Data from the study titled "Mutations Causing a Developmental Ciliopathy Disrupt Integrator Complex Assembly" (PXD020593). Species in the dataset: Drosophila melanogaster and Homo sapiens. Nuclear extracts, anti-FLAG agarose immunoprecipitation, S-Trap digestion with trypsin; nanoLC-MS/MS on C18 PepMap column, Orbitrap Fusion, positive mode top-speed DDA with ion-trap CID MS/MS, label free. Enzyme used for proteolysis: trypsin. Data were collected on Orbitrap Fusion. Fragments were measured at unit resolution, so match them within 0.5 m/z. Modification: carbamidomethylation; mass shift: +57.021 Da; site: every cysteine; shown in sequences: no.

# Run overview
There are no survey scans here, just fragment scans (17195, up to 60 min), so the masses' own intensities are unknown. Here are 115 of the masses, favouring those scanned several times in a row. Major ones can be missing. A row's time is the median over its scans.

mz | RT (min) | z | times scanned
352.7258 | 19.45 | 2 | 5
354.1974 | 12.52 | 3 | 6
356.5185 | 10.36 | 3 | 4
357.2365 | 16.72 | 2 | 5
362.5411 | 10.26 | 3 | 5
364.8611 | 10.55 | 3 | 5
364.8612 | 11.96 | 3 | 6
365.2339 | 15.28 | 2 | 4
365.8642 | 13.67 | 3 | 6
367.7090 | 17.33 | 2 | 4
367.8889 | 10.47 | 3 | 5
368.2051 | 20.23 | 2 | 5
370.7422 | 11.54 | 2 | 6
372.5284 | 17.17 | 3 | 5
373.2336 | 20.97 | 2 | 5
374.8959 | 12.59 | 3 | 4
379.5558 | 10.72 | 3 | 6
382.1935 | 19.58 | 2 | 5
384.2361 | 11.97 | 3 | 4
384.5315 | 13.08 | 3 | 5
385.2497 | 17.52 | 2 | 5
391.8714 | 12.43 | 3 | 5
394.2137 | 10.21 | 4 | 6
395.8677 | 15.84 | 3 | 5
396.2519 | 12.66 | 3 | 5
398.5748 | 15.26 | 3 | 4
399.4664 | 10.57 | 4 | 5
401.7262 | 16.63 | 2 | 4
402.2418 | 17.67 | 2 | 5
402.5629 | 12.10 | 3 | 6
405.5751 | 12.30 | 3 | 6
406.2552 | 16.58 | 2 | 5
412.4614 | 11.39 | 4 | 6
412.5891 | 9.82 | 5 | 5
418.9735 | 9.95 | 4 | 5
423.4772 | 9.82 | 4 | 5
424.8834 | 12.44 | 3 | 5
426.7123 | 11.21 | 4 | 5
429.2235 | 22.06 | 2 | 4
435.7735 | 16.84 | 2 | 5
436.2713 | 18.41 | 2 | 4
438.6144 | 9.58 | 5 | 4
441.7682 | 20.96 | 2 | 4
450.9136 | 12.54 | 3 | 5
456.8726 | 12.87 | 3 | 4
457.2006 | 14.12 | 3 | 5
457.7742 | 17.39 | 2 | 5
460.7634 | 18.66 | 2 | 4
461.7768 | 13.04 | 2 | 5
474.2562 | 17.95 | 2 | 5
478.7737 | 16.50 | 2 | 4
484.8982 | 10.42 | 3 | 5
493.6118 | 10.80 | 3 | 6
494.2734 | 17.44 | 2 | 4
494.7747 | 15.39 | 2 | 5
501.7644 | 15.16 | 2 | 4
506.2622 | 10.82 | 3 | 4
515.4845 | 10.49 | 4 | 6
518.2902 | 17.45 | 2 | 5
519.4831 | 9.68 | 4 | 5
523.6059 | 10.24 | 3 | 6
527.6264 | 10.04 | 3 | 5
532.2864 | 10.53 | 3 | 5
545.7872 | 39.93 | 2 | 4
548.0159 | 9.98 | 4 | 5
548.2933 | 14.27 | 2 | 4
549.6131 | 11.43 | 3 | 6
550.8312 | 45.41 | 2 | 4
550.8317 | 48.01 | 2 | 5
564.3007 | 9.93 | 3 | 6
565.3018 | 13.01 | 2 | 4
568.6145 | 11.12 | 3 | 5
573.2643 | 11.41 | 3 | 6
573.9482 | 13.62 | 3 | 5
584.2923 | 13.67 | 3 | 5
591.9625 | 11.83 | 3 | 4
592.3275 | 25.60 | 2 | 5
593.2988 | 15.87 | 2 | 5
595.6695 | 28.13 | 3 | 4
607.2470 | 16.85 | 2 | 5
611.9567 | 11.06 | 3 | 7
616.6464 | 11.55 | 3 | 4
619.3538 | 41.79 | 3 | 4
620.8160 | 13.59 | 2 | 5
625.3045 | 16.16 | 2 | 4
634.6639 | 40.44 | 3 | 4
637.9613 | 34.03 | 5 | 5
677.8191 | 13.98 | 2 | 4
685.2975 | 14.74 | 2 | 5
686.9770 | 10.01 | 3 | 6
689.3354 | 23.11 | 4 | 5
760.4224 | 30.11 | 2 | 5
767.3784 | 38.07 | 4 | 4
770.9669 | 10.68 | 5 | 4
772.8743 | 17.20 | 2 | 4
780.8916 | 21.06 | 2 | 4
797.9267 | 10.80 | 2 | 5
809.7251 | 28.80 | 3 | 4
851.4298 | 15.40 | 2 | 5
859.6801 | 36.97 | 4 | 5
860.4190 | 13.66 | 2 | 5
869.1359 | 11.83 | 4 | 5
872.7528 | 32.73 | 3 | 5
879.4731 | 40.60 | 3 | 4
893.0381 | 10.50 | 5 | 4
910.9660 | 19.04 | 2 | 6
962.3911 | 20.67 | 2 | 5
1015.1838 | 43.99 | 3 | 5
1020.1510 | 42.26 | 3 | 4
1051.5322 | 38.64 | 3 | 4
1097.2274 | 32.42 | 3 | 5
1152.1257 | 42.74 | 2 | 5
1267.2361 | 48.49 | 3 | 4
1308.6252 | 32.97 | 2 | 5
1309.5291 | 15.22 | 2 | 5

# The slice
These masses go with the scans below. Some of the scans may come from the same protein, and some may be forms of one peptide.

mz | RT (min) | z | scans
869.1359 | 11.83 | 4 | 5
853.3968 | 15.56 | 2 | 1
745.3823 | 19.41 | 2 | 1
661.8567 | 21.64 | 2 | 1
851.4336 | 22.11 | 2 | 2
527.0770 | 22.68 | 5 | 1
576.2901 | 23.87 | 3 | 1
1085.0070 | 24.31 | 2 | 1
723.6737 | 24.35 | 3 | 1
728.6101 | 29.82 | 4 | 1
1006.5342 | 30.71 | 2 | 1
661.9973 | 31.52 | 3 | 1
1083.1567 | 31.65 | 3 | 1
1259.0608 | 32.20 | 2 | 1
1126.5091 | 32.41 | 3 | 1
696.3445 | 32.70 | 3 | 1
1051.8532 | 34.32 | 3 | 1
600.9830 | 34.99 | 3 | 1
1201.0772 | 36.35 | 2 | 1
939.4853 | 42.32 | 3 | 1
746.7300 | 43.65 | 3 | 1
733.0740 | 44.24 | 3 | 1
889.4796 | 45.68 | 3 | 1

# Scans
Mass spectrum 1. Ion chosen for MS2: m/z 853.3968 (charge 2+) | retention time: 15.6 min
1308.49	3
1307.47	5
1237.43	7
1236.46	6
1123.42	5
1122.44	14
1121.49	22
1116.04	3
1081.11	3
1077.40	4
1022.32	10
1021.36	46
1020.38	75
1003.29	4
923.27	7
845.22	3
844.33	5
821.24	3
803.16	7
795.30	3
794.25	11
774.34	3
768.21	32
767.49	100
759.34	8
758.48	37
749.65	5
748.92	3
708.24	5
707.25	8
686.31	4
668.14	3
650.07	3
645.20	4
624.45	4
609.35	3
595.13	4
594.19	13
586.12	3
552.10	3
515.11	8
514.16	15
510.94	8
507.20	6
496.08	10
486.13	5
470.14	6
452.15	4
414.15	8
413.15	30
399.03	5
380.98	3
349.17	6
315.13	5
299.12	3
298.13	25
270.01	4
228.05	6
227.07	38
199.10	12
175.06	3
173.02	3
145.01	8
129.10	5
Assigned peaks:
| m/z | ion |
|---|---|
| 145.01 | a2 |
| 173.02 | b2 |
| 175.06 | y1 |
| 270.01 | b3 |
| 349.17 | y3 |
| 380.98 | b4-H2O |
| 399.03 | b4 |
| 452.15 | b5-H2O |
| 470.14 | b5 |
| 507.20 | y5 |
| 510.94 | y10^2+ |
| 594.19 | y6 |
| 595.13 | y6 13C |
| 668.14 | b7-H2O |
| 686.31 | b7 |
| 707.25 | y7 |
| 708.24 | y7 13C |
| 758.48 | y15-H2O^2+ |
| 767.49 | y15^2+ |
| 794.25 | y8 |
| 795.30 | y8 13C |
| 844.33 | prec-H2O^2+ |
| 923.27 | y9 |
| 1003.29 | y10-NH3 |
| 1020.38 | y10 |
| 1021.36 | y10 13C |
| 1121.49 | y11 |
| 1122.44 | y11 13C |
| 1236.46 | y12 |
| 1307.47 | y13 |
| 1308.49 | y13 13C |
Likeliest peptide: TAPEADTPESLSSASSR
Reliability: firm, 99%
From: LD42058p (ssp2, Q9VUA5)

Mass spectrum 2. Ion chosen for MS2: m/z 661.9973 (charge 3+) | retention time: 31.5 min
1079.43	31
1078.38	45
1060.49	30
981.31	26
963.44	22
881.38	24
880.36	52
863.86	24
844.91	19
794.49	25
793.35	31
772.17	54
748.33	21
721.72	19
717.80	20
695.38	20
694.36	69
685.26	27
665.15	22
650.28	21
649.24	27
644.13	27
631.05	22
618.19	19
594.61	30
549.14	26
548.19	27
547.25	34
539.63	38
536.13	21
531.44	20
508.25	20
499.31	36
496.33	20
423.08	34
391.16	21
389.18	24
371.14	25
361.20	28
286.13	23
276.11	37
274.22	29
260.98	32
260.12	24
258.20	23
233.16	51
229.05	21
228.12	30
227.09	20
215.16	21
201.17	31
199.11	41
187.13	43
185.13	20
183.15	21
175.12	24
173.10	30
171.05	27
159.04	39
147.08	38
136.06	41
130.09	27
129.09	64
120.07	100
Assigned peaks:
| m/z | ion |
|---|---|
| 120.07 | F immonium |
| 129.09 | y1-H2O |
| 147.08 | y1 |
| 201.17 | a2 |
| 260.12 | y2 |
| 274.22 | y5^2+ |
| 361.20 | y3 |
| 371.14 | b3-H2O |
| 389.18 | b3 |
| 536.13 | b4 |
| 539.63 | y10^2+ |
| 547.25 | y5 |
| 649.24 | b5 |
| 694.36 | y6 |
| 695.38 | y6 13C |
| 748.33 | b13^2+ |
| 793.35 | y7 |
| 880.36 | y8 |
| 881.38 | y8 13C |
| 963.44 | y9-H2O |
| 981.31 | y9 |
| 1060.49 | y10-H2O |
| 1078.38 | y10 |
| 1079.43 | y10 13C |
Likeliest peptide: IDCFLEQPTSVFGETLK
Reliability: firm, 99%
From: Nucleolar protein 56 (Nop56, Q8IGT5)

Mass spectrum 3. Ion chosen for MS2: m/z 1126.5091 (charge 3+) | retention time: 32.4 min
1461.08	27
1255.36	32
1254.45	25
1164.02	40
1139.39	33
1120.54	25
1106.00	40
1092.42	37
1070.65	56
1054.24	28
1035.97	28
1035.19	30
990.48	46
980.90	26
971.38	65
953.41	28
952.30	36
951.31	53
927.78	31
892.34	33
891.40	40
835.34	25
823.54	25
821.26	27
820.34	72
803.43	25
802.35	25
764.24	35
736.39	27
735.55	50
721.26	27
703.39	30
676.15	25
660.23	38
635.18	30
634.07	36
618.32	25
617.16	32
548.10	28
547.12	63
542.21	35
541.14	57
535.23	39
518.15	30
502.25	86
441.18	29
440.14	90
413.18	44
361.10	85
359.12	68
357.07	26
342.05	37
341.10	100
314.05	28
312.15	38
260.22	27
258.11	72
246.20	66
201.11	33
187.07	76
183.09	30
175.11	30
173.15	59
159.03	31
Assigned peaks:
| m/z | ion |
|---|---|
| 159.03 | W immonium |
| 187.07 | b2 |
| 258.11 | b3 |
| 260.22 | y2 |
| 341.10 | b4-H2O |
| 359.12 | b4 |
| 440.14 | b5-H2O or y8^2+ |
| 502.25 | y5 |
| 518.15 | y9^2+ or b10-H2O^2+ |
| 617.16 | y6 |
| 764.24 | y7 |
| 835.34 | y14^2+ |
| 927.78 | y16^2+ |
| 971.38 | y17^2+ |
| 1035.19 | y18^2+ |
| 1070.65 | y19^2+ |
| 1092.42 | y10 |
| 1106.00 | y20^2+ |
| 1120.54 | prec-H2O^3+ |
| 1461.08 | y26^2+ |
Likeliest peptide: GEATVTYDDTNAAQSAIEWFDGRDFN(deam)GNAIK
Reliability: firm, 98%
From: RNA-binding protein cabeza (caz, Q27294)

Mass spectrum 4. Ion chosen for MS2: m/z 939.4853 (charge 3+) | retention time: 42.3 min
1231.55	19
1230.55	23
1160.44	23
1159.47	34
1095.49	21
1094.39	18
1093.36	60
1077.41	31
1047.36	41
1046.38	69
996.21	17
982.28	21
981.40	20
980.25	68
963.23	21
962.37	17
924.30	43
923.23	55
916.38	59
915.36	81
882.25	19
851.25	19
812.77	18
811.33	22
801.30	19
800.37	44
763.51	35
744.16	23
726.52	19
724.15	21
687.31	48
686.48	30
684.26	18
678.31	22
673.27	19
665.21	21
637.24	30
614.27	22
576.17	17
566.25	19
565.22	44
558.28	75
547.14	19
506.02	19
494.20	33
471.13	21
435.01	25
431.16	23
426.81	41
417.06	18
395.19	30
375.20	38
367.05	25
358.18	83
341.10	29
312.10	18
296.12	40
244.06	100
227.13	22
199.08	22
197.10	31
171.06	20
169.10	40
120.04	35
Assigned peaks:
| m/z | ion |
|---|---|
| 120.04 | F immonium |
| 244.06 | y2 |
| 341.10 | y3-NH3 |
| 358.18 | y3 |
| 375.20 | b3 |
| 471.13 | y4 |
| 506.02 | b4 |
| 558.28 | y5 |
| 637.24 | b5 |
| 665.21 | y12^2+ |
| 687.31 | y6 |
| 724.15 | b6 |
| 744.16 | b14^2+ |
| 763.51 | y14^2+ |
| 800.37 | y7 |
| 801.30 | y7 13C |
| 915.36 | y8 |
| 916.38 | y8 13C |
| 923.23 | b8 |
| 962.37 | b9-H2O |
| 963.23 | b9-NH3 |
| 980.25 | b9 |
| 981.40 | b9 13C |
| 1046.38 | y9 |
| 1047.36 | y9 13C |
| 1093.36 | b10 |
| 1094.39 | b10 13C |
| 1159.47 | y10 |
| 1160.44 | y10 13C |
| 1230.55 | y11 |
| 1231.55 | y11 13C |
Likeliest peptide: IFNMMSAQGIPTPVVALMDLESINPK
Reliability: firm, 99%
From: Pre-rRNA-processing protein TSR1 homolog (Tsr1, Q9VP47)

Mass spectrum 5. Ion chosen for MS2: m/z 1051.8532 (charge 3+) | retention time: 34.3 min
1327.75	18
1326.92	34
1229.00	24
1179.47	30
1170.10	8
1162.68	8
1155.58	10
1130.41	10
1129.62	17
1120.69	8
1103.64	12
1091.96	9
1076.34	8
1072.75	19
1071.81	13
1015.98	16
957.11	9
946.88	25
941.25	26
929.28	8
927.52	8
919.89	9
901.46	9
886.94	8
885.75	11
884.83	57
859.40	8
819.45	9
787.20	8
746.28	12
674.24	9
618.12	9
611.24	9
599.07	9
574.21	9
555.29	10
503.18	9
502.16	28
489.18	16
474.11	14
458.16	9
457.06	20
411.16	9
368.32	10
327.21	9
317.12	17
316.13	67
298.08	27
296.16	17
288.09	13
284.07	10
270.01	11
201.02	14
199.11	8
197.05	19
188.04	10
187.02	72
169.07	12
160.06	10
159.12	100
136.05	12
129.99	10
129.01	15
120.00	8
Assigned peaks:
| m/z | ion |
|---|---|
| 120.00 | F immonium |
| 129.01 | y1-H2O |
| 136.05 | Y immonium |
| 159.12 | W immonium |
| 169.07 | b2-H2O |
| 187.02 | b2 |
| 201.02 | y2-NH3 |
| 288.09 | a3 |
| 298.08 | b3-H2O |
| 316.13 | b3 |
| 489.18 | y5 |
| 502.16 | b4 |
| 503.18 | b4 13C |
| 618.12 | y6 |
| 746.28 | y7 |
| 819.45 | y21^3+ |
| 884.83 | y23^3+ |
| 946.88 | y24^3+ |
| 1129.62 | y19^2+ |
| 1179.47 | y20^2+ |
| 1229.00 | y21^2+ |
| 1326.92 | y23^2+ |
Likeliest peptide: SVEWPVVVDLFFYRDPEEAEKEEAAAK
Reliability: firm, 99%
From: Small ribosomal subunit protein uS2 (sta, P38979)

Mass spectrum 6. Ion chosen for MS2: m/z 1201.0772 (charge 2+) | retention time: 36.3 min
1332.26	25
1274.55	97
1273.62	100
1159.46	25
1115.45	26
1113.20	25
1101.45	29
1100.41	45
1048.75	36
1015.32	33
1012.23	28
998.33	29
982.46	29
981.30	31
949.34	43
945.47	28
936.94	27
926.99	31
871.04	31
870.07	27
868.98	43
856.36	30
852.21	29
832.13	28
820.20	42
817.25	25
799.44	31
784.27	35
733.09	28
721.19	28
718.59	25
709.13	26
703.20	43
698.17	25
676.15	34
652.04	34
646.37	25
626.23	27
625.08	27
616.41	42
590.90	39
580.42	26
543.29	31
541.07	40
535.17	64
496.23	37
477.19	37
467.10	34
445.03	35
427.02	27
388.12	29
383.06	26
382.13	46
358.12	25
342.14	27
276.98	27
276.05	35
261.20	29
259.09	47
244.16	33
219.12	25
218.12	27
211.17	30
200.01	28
Assigned peaks:
| m/z | ion |
|---|---|
| 200.01 | y2-H2O |
| 218.12 | y2 |
| 259.09 | b2-H2O |
| 388.12 | b3-H2O |
| 535.17 | b4 |
| 646.37 | y6 |
| 703.20 | b6-H2O |
| 721.19 | b6 |
| 820.20 | y8 |
| 949.34 | y9 |
| 998.33 | y18^2+ or b8-NH3 |
| 1015.32 | b8 |
| 1048.75 | y10 |
| 1159.46 | y11-NH3 |
| 1273.62 | y12 |
| 1274.55 | y12 13C |
Likeliest peptide: EFEEVSM(ox)FLPQVESSVTDLAK
Reliability: firm, 99%
From: Nucleolar protein 56 (Nop56, Q8IGT5)

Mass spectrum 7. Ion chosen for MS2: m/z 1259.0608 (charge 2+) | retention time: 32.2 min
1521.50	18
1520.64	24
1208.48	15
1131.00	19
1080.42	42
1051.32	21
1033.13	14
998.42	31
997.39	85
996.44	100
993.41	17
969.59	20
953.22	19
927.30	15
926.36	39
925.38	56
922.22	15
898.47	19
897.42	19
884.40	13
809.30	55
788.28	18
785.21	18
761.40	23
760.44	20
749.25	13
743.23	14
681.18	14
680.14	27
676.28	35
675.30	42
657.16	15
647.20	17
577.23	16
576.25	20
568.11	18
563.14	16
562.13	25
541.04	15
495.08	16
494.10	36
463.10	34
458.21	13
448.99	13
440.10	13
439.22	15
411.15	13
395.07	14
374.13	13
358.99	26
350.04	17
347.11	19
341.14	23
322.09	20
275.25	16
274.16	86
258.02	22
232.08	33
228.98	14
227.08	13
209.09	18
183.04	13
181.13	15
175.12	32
Relative to scan 3, this peptide measures about 860.40 Da lighter. The peaks in common include that scan's b3 and b4. Moved by the same mass: scan 3's y10 to 232.08 (y2 here).
Assigned peaks:
| m/z | ion |
|---|---|
| 175.12 | y1 |
| 232.08 | y2 |
| 258.02 | b3 |
| 341.14 | b4-H2O |
| 347.11 | y3 |
| 358.99 | b4 |
| 458.21 | b5 |
| 494.10 | y4 |
| 495.08 | y4 13C |
| 680.14 | y5 |
| 681.18 | y5 13C |
| 809.30 | y6 |
| 898.47 | y16^2+ |
| 922.22 | y7 |
| 993.41 | y8 |
| 1080.42 | y9 |
| 1208.48 | y10 |
Likeliest peptide: GEATVTYDDTNAAQSAIEWFDGR
Reliability: firm, 99%
From: RNA-binding protein cabeza (caz, Q27294)

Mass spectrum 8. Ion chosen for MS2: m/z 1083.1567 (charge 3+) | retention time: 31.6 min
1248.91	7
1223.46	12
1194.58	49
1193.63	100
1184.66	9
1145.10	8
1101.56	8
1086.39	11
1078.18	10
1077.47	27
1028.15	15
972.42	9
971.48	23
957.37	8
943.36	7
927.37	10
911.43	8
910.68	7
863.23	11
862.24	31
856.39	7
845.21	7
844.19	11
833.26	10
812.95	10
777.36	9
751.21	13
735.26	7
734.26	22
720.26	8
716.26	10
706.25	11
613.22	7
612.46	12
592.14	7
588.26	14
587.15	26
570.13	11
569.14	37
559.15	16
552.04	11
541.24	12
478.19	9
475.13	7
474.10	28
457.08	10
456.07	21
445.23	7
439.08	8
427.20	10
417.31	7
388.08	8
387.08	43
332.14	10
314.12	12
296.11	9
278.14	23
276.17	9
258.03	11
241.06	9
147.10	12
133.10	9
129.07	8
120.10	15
Assigned peaks:
| m/z | ion |
|---|---|
| 120.10 | F immonium |
| 129.07 | y1-H2O |
| 147.10 | y1 |
| 258.03 | b2 |
| 278.14 | y2 |
| 387.08 | b3 |
| 388.08 | b3 13C |
| 456.07 | b4-H2O |
| 474.10 | b4 |
| 475.13 | b4 13C |
| 478.19 | y4 |
| 569.14 | b5-H2O |
| 570.13 | b5-H2O 13C |
| 587.15 | b5 |
| 592.14 | y5 |
| 612.46 | y10^2+ |
| 706.25 | a6 |
| 716.26 | b6-H2O |
| 734.26 | b6 |
| 735.26 | b6 13C |
| 777.36 | y13^2+ |
| 812.95 | y14^2+ |
| 856.39 | y7 |
| 862.24 | b7 |
| 863.23 | b7 13C |
| 943.36 | y16^2+ |
| 957.37 | y8 |
| 971.48 | y17^2+ |
| 1028.15 | y18^2+ |
| 1077.47 | prec-H2O^3+ |
| 1086.39 | y9 |
| 1101.56 | y19^2+ |
| 1145.10 | y20^2+ |
| 1184.66 | y21-H2O^2+ |
| 1193.63 | y21^2+ |
| 1223.46 | y10 |
Likeliest peptide: CPESLFQPSFLGMEACGIHETTYNSIMK
Reliability: firm, 99%
From: Actin-42A (Act42A, P02572)

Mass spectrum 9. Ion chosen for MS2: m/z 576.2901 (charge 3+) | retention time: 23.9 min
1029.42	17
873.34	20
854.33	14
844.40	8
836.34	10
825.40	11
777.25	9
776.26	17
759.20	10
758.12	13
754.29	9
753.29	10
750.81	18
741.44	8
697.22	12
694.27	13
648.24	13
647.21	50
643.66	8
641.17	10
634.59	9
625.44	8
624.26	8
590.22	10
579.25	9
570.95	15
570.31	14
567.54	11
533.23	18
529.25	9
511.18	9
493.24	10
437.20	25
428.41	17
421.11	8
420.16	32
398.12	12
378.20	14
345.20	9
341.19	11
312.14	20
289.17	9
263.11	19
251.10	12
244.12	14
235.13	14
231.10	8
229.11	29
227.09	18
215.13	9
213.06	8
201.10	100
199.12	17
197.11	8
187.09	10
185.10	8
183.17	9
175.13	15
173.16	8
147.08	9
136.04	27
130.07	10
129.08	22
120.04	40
Assigned peaks:
| m/z | ion |
|---|---|
| 136.04 | Y immonium |
| 175.13 | y1 |
| 289.17 | y2 |
| 398.12 | b3 |
| 420.16 | y3 |
| 421.11 | y3 13C |
| 437.20 | y7^2+ |
| 511.18 | b4 |
| 533.23 | y4 |
| 570.31 | prec-H2O^3+ |
| 624.26 | b5 |
| 647.21 | y5 |
| 648.24 | y5 13C |
| 753.29 | b6 |
| 776.26 | y6 |
| 777.25 | y6 13C |
| 836.34 | b7-H2O |
| 854.33 | b7 |
| 873.34 | y7 |
Likeliest peptide: YPHLLETPENLMNR
Reliability: firm, 99%
From: Ran-binding proteins 9/10 homolog (RanBPM, Q4Z8K6)

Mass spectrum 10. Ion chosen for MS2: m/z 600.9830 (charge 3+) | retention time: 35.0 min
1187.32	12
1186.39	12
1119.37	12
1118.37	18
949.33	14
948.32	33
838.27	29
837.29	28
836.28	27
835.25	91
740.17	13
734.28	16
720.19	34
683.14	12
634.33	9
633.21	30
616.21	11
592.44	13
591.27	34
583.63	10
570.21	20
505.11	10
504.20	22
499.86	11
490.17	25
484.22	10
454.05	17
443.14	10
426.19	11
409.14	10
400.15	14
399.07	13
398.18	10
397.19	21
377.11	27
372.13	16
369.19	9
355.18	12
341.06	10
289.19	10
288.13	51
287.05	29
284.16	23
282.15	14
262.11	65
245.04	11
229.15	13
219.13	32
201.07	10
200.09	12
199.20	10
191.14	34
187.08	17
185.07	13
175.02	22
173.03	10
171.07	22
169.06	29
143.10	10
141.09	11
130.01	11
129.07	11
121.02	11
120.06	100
Assigned peaks:
| m/z | ion |
|---|---|
| 173.03 | b2 |
| 175.02 | y1 |
| 245.04 | y2-NH3 |
| 262.11 | y2 |
| 287.05 | b3 |
| 372.13 | a4 |
| 377.11 | y3 |
| 400.15 | b4 |
| 443.14 | a5 |
| 484.22 | b10^2+ |
| 490.17 | y4 |
| 570.21 | b6 |
| 591.27 | y5 |
| 592.44 | y5 13C |
| 616.21 | y11^2+ |
| 720.19 | y6 |
| 835.25 | y7 |
| 836.28 | y7 13C |
| 948.32 | y8 |
| 949.33 | y8 13C |
| 1118.37 | y10 |
| 1119.37 | y10 13C |
Likeliest peptide: GDNIAVIGLIDETIDSR
Reliability: firm, 99%
From: U6 snRNA-associated Sm-like protein LSm8 (l(3)neo7, Q9W087)

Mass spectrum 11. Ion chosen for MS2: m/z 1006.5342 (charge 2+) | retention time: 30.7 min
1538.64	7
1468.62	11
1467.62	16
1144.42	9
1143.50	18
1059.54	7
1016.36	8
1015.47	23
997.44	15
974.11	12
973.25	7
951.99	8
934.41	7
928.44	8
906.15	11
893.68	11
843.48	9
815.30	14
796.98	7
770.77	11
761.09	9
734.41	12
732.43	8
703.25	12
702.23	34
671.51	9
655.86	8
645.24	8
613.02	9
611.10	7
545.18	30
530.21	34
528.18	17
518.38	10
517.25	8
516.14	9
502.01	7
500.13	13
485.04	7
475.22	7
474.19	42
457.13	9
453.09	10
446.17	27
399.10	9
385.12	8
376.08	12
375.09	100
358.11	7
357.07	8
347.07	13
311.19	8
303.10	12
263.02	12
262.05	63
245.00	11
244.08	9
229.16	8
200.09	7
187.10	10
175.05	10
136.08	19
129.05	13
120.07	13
Assigned peaks:
| m/z | ion |
|---|---|
| 120.07 | a1 |
| 175.05 | y1 |
| 244.08 | b2-H2O |
| 245.00 | b2-NH3 |
| 262.05 | b2 |
| 303.10 | y3 |
| 347.07 | a3 |
| 357.07 | b3-H2O |
| 375.09 | b3 |
| 376.08 | b3 13C |
| 385.12 | y4-NH3 |
| 446.17 | a4 |
| 457.13 | b4-NH3 |
| 474.19 | b4 |
| 475.22 | b4 13C |
| 528.18 | b5-NH3 |
| 530.21 | y5 |
| 545.18 | b5 |
| 645.24 | y6 |
| 702.23 | y7 |
| 703.25 | y7 13C |
| 734.41 | y14^2+ |
| 815.30 | y8 |
| 928.44 | y9 |
| 1015.47 | y10 |
| 1016.36 | y10 13C |
| 1143.50 | y11 |
| 1144.42 | y11 13C |
| 1467.62 | y14 |
| 1468.62 | y14 13C |
| 1538.64 | y15 |
Likeliest peptide: M(ox)NLVAPNLQSLIGDQVGAR
Reliability: firm, 99%
From: Nucleolar protein 56 (Nop56, Q8IGT5)

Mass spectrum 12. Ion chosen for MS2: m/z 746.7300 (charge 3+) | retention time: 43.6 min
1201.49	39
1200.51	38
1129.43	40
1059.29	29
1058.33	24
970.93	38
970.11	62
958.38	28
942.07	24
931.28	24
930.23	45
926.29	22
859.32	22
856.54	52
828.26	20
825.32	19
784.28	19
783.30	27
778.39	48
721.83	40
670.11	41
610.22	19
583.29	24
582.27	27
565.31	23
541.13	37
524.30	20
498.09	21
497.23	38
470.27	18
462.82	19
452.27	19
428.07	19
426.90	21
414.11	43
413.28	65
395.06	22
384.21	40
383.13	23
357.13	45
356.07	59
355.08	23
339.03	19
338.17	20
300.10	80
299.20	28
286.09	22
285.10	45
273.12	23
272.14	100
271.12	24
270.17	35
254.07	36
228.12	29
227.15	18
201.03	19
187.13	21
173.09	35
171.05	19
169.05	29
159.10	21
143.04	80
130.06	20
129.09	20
Assigned peaks:
| m/z | ion |
|---|---|
| 129.09 | y1-H2O |
| 130.06 | b1 |
| 159.10 | a2 |
| 169.05 | b2-H2O |
| 187.13 | b2 |
| 272.14 | a3 |
| 300.10 | b3 |
| 395.06 | y3-H2O or y10-H2O^3+ |
| 413.28 | y3 |
| 541.13 | y4 |
| 565.31 | y9^2+ or y15-H2O^3+ |
| 670.11 | y5 |
| 721.83 | y12^2+ |
| 778.39 | y13^2+ |
| 783.30 | y6 |
| 828.26 | y14^2+ |
| 856.54 | y15^2+ |
| 930.23 | y7 |
| 931.28 | y7 13C |
| 970.11 | y18^2+ |
| 1058.33 | y8 |
| 1129.43 | y9 |
| 1200.51 | y10 |
Likeliest peptide: (ac)-SGIGGIGVLLEAAQFLEQHEK
Reliability: firm, 99%
From: Max-binding protein MNT (Mnt, M9NGP0)

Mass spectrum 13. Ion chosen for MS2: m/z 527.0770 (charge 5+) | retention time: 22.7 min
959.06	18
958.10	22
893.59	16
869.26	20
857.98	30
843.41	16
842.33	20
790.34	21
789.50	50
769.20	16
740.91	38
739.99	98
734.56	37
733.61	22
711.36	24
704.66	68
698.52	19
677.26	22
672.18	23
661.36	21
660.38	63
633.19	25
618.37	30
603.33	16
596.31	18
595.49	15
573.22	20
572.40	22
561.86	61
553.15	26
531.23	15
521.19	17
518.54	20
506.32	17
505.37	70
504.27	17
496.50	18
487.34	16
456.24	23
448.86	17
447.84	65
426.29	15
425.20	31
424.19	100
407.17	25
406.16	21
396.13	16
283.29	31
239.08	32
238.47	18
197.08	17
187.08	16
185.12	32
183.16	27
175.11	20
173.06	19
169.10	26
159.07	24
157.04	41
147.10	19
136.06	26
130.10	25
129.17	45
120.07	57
Assigned peaks:
| m/z | ion |
|---|---|
| 120.07 | b2^2+ |
| 157.04 | y1-H2O |
| 159.07 | W immonium |
| 175.11 | y1 |
| 239.08 | b2 |
| 283.29 | y4^2+ |
| 406.16 | b4-H2O |
| 407.17 | b4-NH3 |
| 424.19 | b4 |
| 425.20 | b4 13C |
| 447.84 | y7^2+ |
| 504.27 | b5-NH3 or b14^3+ |
| 505.37 | y8^2+ |
| 521.19 | b5 |
| 561.86 | y9^2+ |
| 618.37 | b6 |
| 672.18 | y17^3+ |
| 677.26 | y5-NH3 |
| 704.66 | y18^3+ |
| 711.36 | y11^2+ |
| 739.99 | y12^2+ |
| 789.50 | y13^2+ |
| 857.98 | y14^2+ |
| 893.59 | y15^2+ |
| 958.10 | y16^2+ |
Likeliest peptide: HTANPPVEAHVGWLLDTVEHRPR
Reliability: firm, 99%
From: La-related protein 1 (larp, Q9VAW5)

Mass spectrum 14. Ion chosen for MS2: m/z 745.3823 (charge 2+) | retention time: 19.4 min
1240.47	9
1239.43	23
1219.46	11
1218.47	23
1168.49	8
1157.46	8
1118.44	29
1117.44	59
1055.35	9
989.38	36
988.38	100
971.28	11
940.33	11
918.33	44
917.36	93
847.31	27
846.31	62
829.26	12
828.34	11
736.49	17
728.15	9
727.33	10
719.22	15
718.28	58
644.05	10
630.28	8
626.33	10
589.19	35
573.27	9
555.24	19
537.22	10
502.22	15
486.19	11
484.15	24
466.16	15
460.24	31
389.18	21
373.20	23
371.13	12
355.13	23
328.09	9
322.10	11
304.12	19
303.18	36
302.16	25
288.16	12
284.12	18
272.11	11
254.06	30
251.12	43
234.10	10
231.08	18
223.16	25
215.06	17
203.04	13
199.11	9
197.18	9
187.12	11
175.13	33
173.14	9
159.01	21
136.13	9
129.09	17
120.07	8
Assigned peaks:
| m/z | ion |
|---|---|
| 159.01 | b2 |
| 175.13 | y1 |
| 254.06 | b3-H2O |
| 272.11 | b3 |
| 288.16 | y2 |
| 355.13 | b4-H2O |
| 371.13 | y3-H2O |
| 373.20 | b4 |
| 389.18 | y3 |
| 460.24 | y4 |
| 484.15 | b5-H2O |
| 502.22 | b5 |
| 555.24 | b6-H2O |
| 573.27 | b6 |
| 589.19 | y5 |
| 718.28 | y6 |
| 719.22 | y6 13C |
| 736.49 | prec-H2O^2+ |
| 828.34 | y7-H2O |
| 846.31 | y7 |
| 847.31 | y7 13C |
| 917.36 | y8 |
| 918.33 | y8 13C |
| 988.38 | y9 |
| 989.38 | y9 13C |
| 1117.44 | y10 |
| 1118.44 | y10 13C |
| 1218.47 | y11 |
| 1219.46 | y11 13C |
Likeliest peptide: ASLTEAAQEEATIR
Reliability: good, 90%
From: SAGA-associated factor 29kDa (Sgf29, Q9W2I4)

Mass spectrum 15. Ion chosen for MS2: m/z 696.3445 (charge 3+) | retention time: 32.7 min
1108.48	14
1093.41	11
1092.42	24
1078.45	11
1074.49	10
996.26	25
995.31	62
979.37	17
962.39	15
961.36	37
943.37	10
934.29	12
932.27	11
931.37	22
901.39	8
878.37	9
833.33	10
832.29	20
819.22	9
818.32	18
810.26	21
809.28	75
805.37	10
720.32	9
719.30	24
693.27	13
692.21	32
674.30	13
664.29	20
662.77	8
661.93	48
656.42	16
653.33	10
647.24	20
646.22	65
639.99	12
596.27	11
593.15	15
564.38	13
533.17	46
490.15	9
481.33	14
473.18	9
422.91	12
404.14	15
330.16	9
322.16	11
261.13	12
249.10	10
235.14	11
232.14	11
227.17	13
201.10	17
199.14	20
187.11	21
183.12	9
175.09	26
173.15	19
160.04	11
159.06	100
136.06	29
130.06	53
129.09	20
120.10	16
Assigned peaks:
| m/z | ion |
|---|---|
| 136.06 | Y immonium |
| 159.06 | W immonium |
| 175.09 | y1 |
| 235.14 | b2 |
| 404.14 | y3 |
| 481.33 | b8-H2O^2+ |
| 490.15 | b8^2+ |
| 533.17 | y4 |
| 593.15 | b5 |
| 639.99 | b10^2+ |
| 646.22 | y5 |
| 647.24 | y5 13C |
| 664.29 | a6 |
| 674.30 | b6-H2O |
| 692.21 | b6 |
| 693.27 | b6 13C |
| 809.28 | y6 |
| 810.26 | y6 13C |
| 878.37 | b7 |
| 961.36 | b8-H2O |
| 962.39 | b8-H2O 13C |
| 979.37 | b8 |
| 995.31 | y7 |
| 996.26 | y7 13C |
| 1074.49 | b9-H2O |
| 1092.42 | b9 |
| 1093.41 | b9 13C |
| 1108.48 | y8 |
Likeliest peptide: HPLMNVWTLWYLENDR
Reliability: firm, 99%
From: Eukaryotic translation initiation factor 4E1 (eIF4E1, P48598)

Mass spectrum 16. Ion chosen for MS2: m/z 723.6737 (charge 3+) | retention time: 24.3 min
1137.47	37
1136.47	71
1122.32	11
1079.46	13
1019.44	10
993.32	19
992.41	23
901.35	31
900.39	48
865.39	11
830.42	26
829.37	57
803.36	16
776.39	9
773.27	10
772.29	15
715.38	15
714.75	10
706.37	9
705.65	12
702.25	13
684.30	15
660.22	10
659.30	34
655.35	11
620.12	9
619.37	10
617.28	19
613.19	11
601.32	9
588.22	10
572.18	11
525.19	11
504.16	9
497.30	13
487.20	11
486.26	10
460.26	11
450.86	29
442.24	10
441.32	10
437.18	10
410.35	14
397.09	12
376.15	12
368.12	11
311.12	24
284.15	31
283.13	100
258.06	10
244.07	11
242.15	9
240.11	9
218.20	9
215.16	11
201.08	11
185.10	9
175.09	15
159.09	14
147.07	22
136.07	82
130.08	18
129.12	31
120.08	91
Assigned peaks:
| m/z | ion |
|---|---|
| 120.08 | F immonium |
| 129.12 | y1-H2O |
| 136.07 | Y immonium |
| 147.07 | y1 |
| 159.09 | W immonium |
| 244.07 | b4^2+ |
| 258.06 | y2-NH3 |
| 376.15 | y3 |
| 450.86 | y7^2+ |
| 487.20 | b4 or y4-NH3 |
| 497.30 | b8^2+ |
| 504.16 | y4 |
| 617.28 | y5 |
| 702.25 | b6 |
| 803.36 | y6 |
| 865.39 | b7 |
| 900.39 | y7 |
| 901.35 | y7 13C |
| 1122.32 | b9 |
Likeliest peptide: FSHDSQYQEFPWLQTQK
Reliability: firm, 99%
From: DNA polymerase zeta subunit 2 (PolZ2, Q9VNE1)

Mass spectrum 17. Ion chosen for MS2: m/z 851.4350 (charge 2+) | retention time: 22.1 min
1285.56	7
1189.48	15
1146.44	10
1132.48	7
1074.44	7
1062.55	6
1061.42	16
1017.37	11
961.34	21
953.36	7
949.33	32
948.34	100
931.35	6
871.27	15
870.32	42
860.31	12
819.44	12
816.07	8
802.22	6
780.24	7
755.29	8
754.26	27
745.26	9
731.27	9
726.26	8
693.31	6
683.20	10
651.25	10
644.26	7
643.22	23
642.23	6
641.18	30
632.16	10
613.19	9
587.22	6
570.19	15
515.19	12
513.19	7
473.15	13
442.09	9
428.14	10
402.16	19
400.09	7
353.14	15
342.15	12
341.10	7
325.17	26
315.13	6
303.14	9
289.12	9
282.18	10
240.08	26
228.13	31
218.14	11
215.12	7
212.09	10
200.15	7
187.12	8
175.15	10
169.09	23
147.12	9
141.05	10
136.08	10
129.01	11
Assigned peaks:
| m/z | ion |
|---|---|
| 129.01 | y1-H2O |
| 136.08 | Y immonium |
| 141.05 | a2 |
| 147.12 | y1 |
| 169.09 | b2 |
| 200.15 | y2-H2O |
| 212.09 | a3 |
| 218.14 | y2 |
| 240.08 | b3 |
| 325.17 | a4 |
| 353.14 | b4 |
| 513.19 | b5 |
| 570.19 | b6 |
| 613.19 | a7 |
| 641.18 | b7 |
| 642.23 | b7 13C |
| 651.25 | y6 |
| 726.26 | a8 |
| 754.26 | b8 |
| 755.29 | b8 13C |
| 780.24 | y7 |
| 816.07 | y16^2+ |
| 931.35 | y9-NH3 |
| 948.34 | y9 |
| 949.33 | y9 13C |
| 1061.42 | y10 |
| 1062.55 | y10 13C |
| 1132.48 | y11 |
| 1189.48 | y12 |
Likeliest peptide: APALCGAIPAEGNYVAK
Reliability: firm, 99%
From: SAGA-associated factor 29kDa (Sgf29, Q9W2I4)

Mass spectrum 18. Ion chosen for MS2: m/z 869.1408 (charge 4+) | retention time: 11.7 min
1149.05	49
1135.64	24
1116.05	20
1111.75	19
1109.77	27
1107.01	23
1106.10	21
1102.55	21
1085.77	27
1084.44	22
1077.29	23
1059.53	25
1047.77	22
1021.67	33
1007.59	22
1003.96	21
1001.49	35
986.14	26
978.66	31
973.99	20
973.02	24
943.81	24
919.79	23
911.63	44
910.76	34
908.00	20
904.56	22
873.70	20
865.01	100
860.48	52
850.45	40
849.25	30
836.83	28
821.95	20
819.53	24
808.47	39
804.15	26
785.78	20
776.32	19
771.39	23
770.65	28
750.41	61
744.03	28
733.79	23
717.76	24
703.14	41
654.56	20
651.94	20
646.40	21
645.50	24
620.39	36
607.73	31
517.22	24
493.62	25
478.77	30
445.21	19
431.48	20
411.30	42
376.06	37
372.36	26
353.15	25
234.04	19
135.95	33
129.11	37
Assigned peaks: none
Likeliest peptide: no confident match

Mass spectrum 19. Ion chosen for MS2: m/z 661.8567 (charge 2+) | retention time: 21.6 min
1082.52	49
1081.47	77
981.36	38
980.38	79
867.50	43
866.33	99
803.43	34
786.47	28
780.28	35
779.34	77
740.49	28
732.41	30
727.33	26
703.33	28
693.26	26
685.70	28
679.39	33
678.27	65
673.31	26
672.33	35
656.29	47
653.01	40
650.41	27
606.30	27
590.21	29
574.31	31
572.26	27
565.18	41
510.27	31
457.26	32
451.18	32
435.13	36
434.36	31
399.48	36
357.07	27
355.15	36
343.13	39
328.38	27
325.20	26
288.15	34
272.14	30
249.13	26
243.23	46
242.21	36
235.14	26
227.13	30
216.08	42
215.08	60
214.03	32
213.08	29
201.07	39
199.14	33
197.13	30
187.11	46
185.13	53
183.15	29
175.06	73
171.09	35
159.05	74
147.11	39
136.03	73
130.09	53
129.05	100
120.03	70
Assigned peaks:
| m/z | ion |
|---|---|
| 129.05 | b2 |
| 136.03 | Y immonium |
| 175.06 | y1 |
| 214.03 | a3 |
| 288.15 | y2 |
| 325.20 | b4-H2O |
| 343.13 | b4 |
| 451.18 | y3 |
| 457.26 | b5 |
| 565.18 | y4 |
| 653.01 | prec-H2O^2+ |
| 678.27 | y5 |
| 679.39 | y5 13C |
| 779.34 | y6 |
| 780.28 | y6 13C |
| 866.33 | y7 |
| 867.50 | y7 13C |
| 980.38 | y8 |
| 981.36 | y8 13C |
| 1081.47 | y9 |
| 1082.52 | y9 13C |
Likeliest peptide: AGITNSTLNYLR
Reliability: firm, 99%
From: Chip, isoform B (Chi, Q7KVG9)

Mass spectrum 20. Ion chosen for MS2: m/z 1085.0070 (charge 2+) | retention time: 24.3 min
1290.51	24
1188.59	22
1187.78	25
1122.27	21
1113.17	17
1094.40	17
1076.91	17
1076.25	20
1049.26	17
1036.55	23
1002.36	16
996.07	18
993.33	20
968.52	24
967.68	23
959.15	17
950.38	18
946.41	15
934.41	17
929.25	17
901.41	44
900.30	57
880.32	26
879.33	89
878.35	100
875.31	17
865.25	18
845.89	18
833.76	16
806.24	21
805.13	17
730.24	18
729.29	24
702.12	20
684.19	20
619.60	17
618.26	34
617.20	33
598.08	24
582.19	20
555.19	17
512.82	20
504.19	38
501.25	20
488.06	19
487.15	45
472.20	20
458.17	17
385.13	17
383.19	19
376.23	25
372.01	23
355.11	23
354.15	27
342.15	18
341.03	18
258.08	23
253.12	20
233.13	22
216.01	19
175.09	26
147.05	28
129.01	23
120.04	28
The same neutral mass as scan 16, at another charge and at about the same time. Recurring here: that scan's b6, b7, b9, y1, y3, y4, y5 and y7.
Assigned peaks:
| m/z | ion |
|---|---|
| 129.01 | y1-H2O |
| 147.05 | y1 |
| 258.08 | y2-NH3 |
| 354.15 | b3-H2O |
| 372.01 | b3 |
| 376.23 | y3 |
| 487.15 | b4 |
| 488.06 | b4 13C |
| 504.19 | y4 |
| 617.20 | y5 |
| 684.19 | b6-H2O |
| 702.12 | b6 |
| 865.25 | b7 |
| 900.30 | y7 |
| 993.33 | b8 |
| 1076.25 | prec-H2O^2+ |
| 1122.27 | b9 |
Likeliest peptide: FSHDSQYQEFPWLQTQK
Reliability: firm, 99%
From: DNA polymerase zeta subunit 2 (PolZ2, Q9VNE1)

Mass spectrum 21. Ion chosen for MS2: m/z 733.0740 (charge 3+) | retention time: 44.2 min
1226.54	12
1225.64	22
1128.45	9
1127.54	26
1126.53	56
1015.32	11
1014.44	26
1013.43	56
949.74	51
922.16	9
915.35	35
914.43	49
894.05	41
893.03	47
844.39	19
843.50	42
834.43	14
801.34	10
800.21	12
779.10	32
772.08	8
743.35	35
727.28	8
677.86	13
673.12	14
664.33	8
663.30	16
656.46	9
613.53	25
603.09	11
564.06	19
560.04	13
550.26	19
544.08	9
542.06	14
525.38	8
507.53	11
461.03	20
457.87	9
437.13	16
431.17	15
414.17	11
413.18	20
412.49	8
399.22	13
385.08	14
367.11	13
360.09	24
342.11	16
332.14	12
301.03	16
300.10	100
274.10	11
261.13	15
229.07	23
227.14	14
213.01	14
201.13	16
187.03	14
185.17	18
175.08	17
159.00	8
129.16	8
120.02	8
Assigned peaks:
| m/z | ion |
|---|---|
| 159.00 | a2 |
| 175.08 | y1 |
| 187.03 | b2 |
| 274.10 | y2 |
| 300.10 | b3 |
| 332.14 | y5^2+ |
| 413.18 | b4 |
| 437.13 | y3 |
| 457.87 | y7^2+ |
| 550.26 | y4 |
| 564.06 | y9^2+ |
| 613.53 | y10^2+ |
| 663.30 | y5 |
| 664.33 | y5 13C |
| 677.86 | y11^2+ |
| 727.28 | prec-H2O^3+ |
| 743.35 | y12^2+ |
| 779.10 | y13^2+ |
| 834.43 | y14-H2O^2+ |
| 843.50 | y14^2+ |
| 893.03 | y15^2+ |
| 914.43 | y7 |
| 915.35 | y7 13C |
| 949.74 | y16^2+ |
| 1013.43 | y8 |
| 1014.44 | y8 13C |
| 1126.53 | y9 |
| 1127.54 | y9 13C |
| 1225.64 | y10 |
| 1226.54 | y10 13C |
Likeliest peptide: ADIIVEAMEVLVNHILYVR
Reliability: firm, 99%
From: DNA polymerase zeta subunit 2 (PolZ2, Q9VNE1)

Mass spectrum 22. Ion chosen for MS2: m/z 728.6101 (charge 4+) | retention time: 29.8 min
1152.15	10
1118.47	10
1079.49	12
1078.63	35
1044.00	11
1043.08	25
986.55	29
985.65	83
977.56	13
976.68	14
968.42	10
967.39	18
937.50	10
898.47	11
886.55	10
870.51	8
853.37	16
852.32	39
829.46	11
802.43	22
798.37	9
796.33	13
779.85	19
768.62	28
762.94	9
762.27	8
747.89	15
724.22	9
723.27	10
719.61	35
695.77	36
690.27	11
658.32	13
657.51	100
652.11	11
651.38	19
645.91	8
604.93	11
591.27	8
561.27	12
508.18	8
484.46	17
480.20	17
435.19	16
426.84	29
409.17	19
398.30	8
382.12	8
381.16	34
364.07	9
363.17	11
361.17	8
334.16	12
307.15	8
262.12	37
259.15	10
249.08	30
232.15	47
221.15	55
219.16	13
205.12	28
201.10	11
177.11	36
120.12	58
Assigned peaks: none
Likeliest peptide: no peptide assigned

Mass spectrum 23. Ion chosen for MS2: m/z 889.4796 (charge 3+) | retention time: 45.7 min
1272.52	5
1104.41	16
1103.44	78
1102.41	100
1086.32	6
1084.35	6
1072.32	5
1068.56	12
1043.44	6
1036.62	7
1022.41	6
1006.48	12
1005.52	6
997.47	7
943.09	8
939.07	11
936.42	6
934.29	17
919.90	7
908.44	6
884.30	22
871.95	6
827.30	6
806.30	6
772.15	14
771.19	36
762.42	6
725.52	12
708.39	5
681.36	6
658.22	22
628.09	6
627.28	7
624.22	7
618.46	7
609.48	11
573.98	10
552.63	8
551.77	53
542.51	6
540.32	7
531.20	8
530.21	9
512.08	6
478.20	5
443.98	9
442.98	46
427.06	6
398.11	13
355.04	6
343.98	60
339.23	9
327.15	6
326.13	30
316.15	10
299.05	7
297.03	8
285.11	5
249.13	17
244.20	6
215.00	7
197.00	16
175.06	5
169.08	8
Assigned peaks:
| m/z | ion |
|---|---|
| 197.00 | b2-H2O |
| 215.00 | b2 |
| 316.15 | a3 |
| 326.13 | b3-H2O |
| 343.98 | b3 |
| 442.98 | b4 |
| 443.98 | b4 13C |
| 512.08 | b5-H2O |
| 530.21 | b5 |
| 551.77 | y11^2+ |
| 573.98 | y5-NH3 |
| 658.22 | b6 |
| 771.19 | b7 |
| 772.15 | b7 13C |
| 806.30 | y7 |
| 884.30 | b8 |
| 934.29 | y9 |
| 997.47 | b9 |
| 1068.56 | b10 |
| 1084.35 | y11-H2O |
| 1102.41 | y11 |
| 1103.44 | y11 13C |
| 1272.52 | y13 |
Likeliest peptide: (ac)-ATEVSQLLLAVVQGIPAGATNDDLTK
Reliability: firm, 99%
From: DNA-directed RNA polymerase III subunit RPC6 (Polr3F, Q9VD25)

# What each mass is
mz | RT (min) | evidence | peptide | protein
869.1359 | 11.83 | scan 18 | not assigned | -
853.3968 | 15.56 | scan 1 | TAPEADTPESLSSASSR | ssp2
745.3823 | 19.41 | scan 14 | ASLTEAAQEEATIR | Sgf29
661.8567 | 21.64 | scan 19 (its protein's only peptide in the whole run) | AGITNSTLNYLR | Chi (rests on one peptide)
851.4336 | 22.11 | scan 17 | APALCGAIPAEGNYVAK | Sgf29
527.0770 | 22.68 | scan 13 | HTANPPVEAHVGWLLDTVEHRPR | larp
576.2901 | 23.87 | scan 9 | YPHLLETPENLMNR | RanBPM
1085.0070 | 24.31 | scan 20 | FSHDSQYQEFPWLQTQK | PolZ2
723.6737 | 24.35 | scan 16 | FSHDSQYQEFPWLQTQK | PolZ2
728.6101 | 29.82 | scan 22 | not assigned | -
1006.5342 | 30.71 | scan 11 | M(ox)NLVAPNLQSLIGDQVGAR | Nop56
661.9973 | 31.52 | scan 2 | IDCFLEQPTSVFGETLK | Nop56
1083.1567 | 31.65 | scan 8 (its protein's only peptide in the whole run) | CPESLFQPSFLGMEACGIHETTYNSIMK | Act42A (rests on one peptide)
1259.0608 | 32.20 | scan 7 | GEATVTYDDTNAAQSAIEWFDGR | caz
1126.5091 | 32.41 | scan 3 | GEATVTYDDTNAAQSAIEWFDGRDFN(deam)GNAIK | caz
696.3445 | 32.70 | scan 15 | HPLMNVWTLWYLENDR | eIF4E1
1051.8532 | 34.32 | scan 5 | SVEWPVVVDLFFYRDPEEAEKEEAAAK | sta
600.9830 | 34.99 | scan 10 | GDNIAVIGLIDETIDSR | l(3)neo7
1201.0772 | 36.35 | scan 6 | EFEEVSM(ox)FLPQVESSVTDLAK | Nop56
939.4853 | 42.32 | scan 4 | IFNMMSAQGIPTPVVALMDLESINPK | Tsr1
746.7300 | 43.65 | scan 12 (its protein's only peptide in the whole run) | (ac)-SGIGGIGVLLEAAQFLEQHEK | Mnt (rests on one peptide)
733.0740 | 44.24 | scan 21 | ADIIVEAMEVLVNHILYVR | PolZ2
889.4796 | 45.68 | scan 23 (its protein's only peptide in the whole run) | (ac)-ATEVSQLLLAVVQGIPAGATNDDLTK | Polr3F (rests on one peptide)

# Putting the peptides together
- Scans 2, 6 and 11: 3 peptides of Nucleolar protein 56 (Nop56, Q8IGT5). These scans cover residues 21-41, 290-308 and 383-399 of its 496 residues.
- Scans 3 and 7: 2 peptides of RNA-binding protein cabeza (caz, Q27294). These scans cover residues 170-200 of its 399 residues.
- Scans 14 and 17: 2 peptides of SAGA-associated factor 29kDa (Sgf29, Q9W2I4). These scans cover residues 57-70 and 126-142 of its 289 residues.
- Scans 16, 20 and 21: 2 peptides of DNA polymerase zeta subunit 2 (PolZ2, Q9VNE1). These scans cover residues 7-25 and 151-167 of its 198 residues.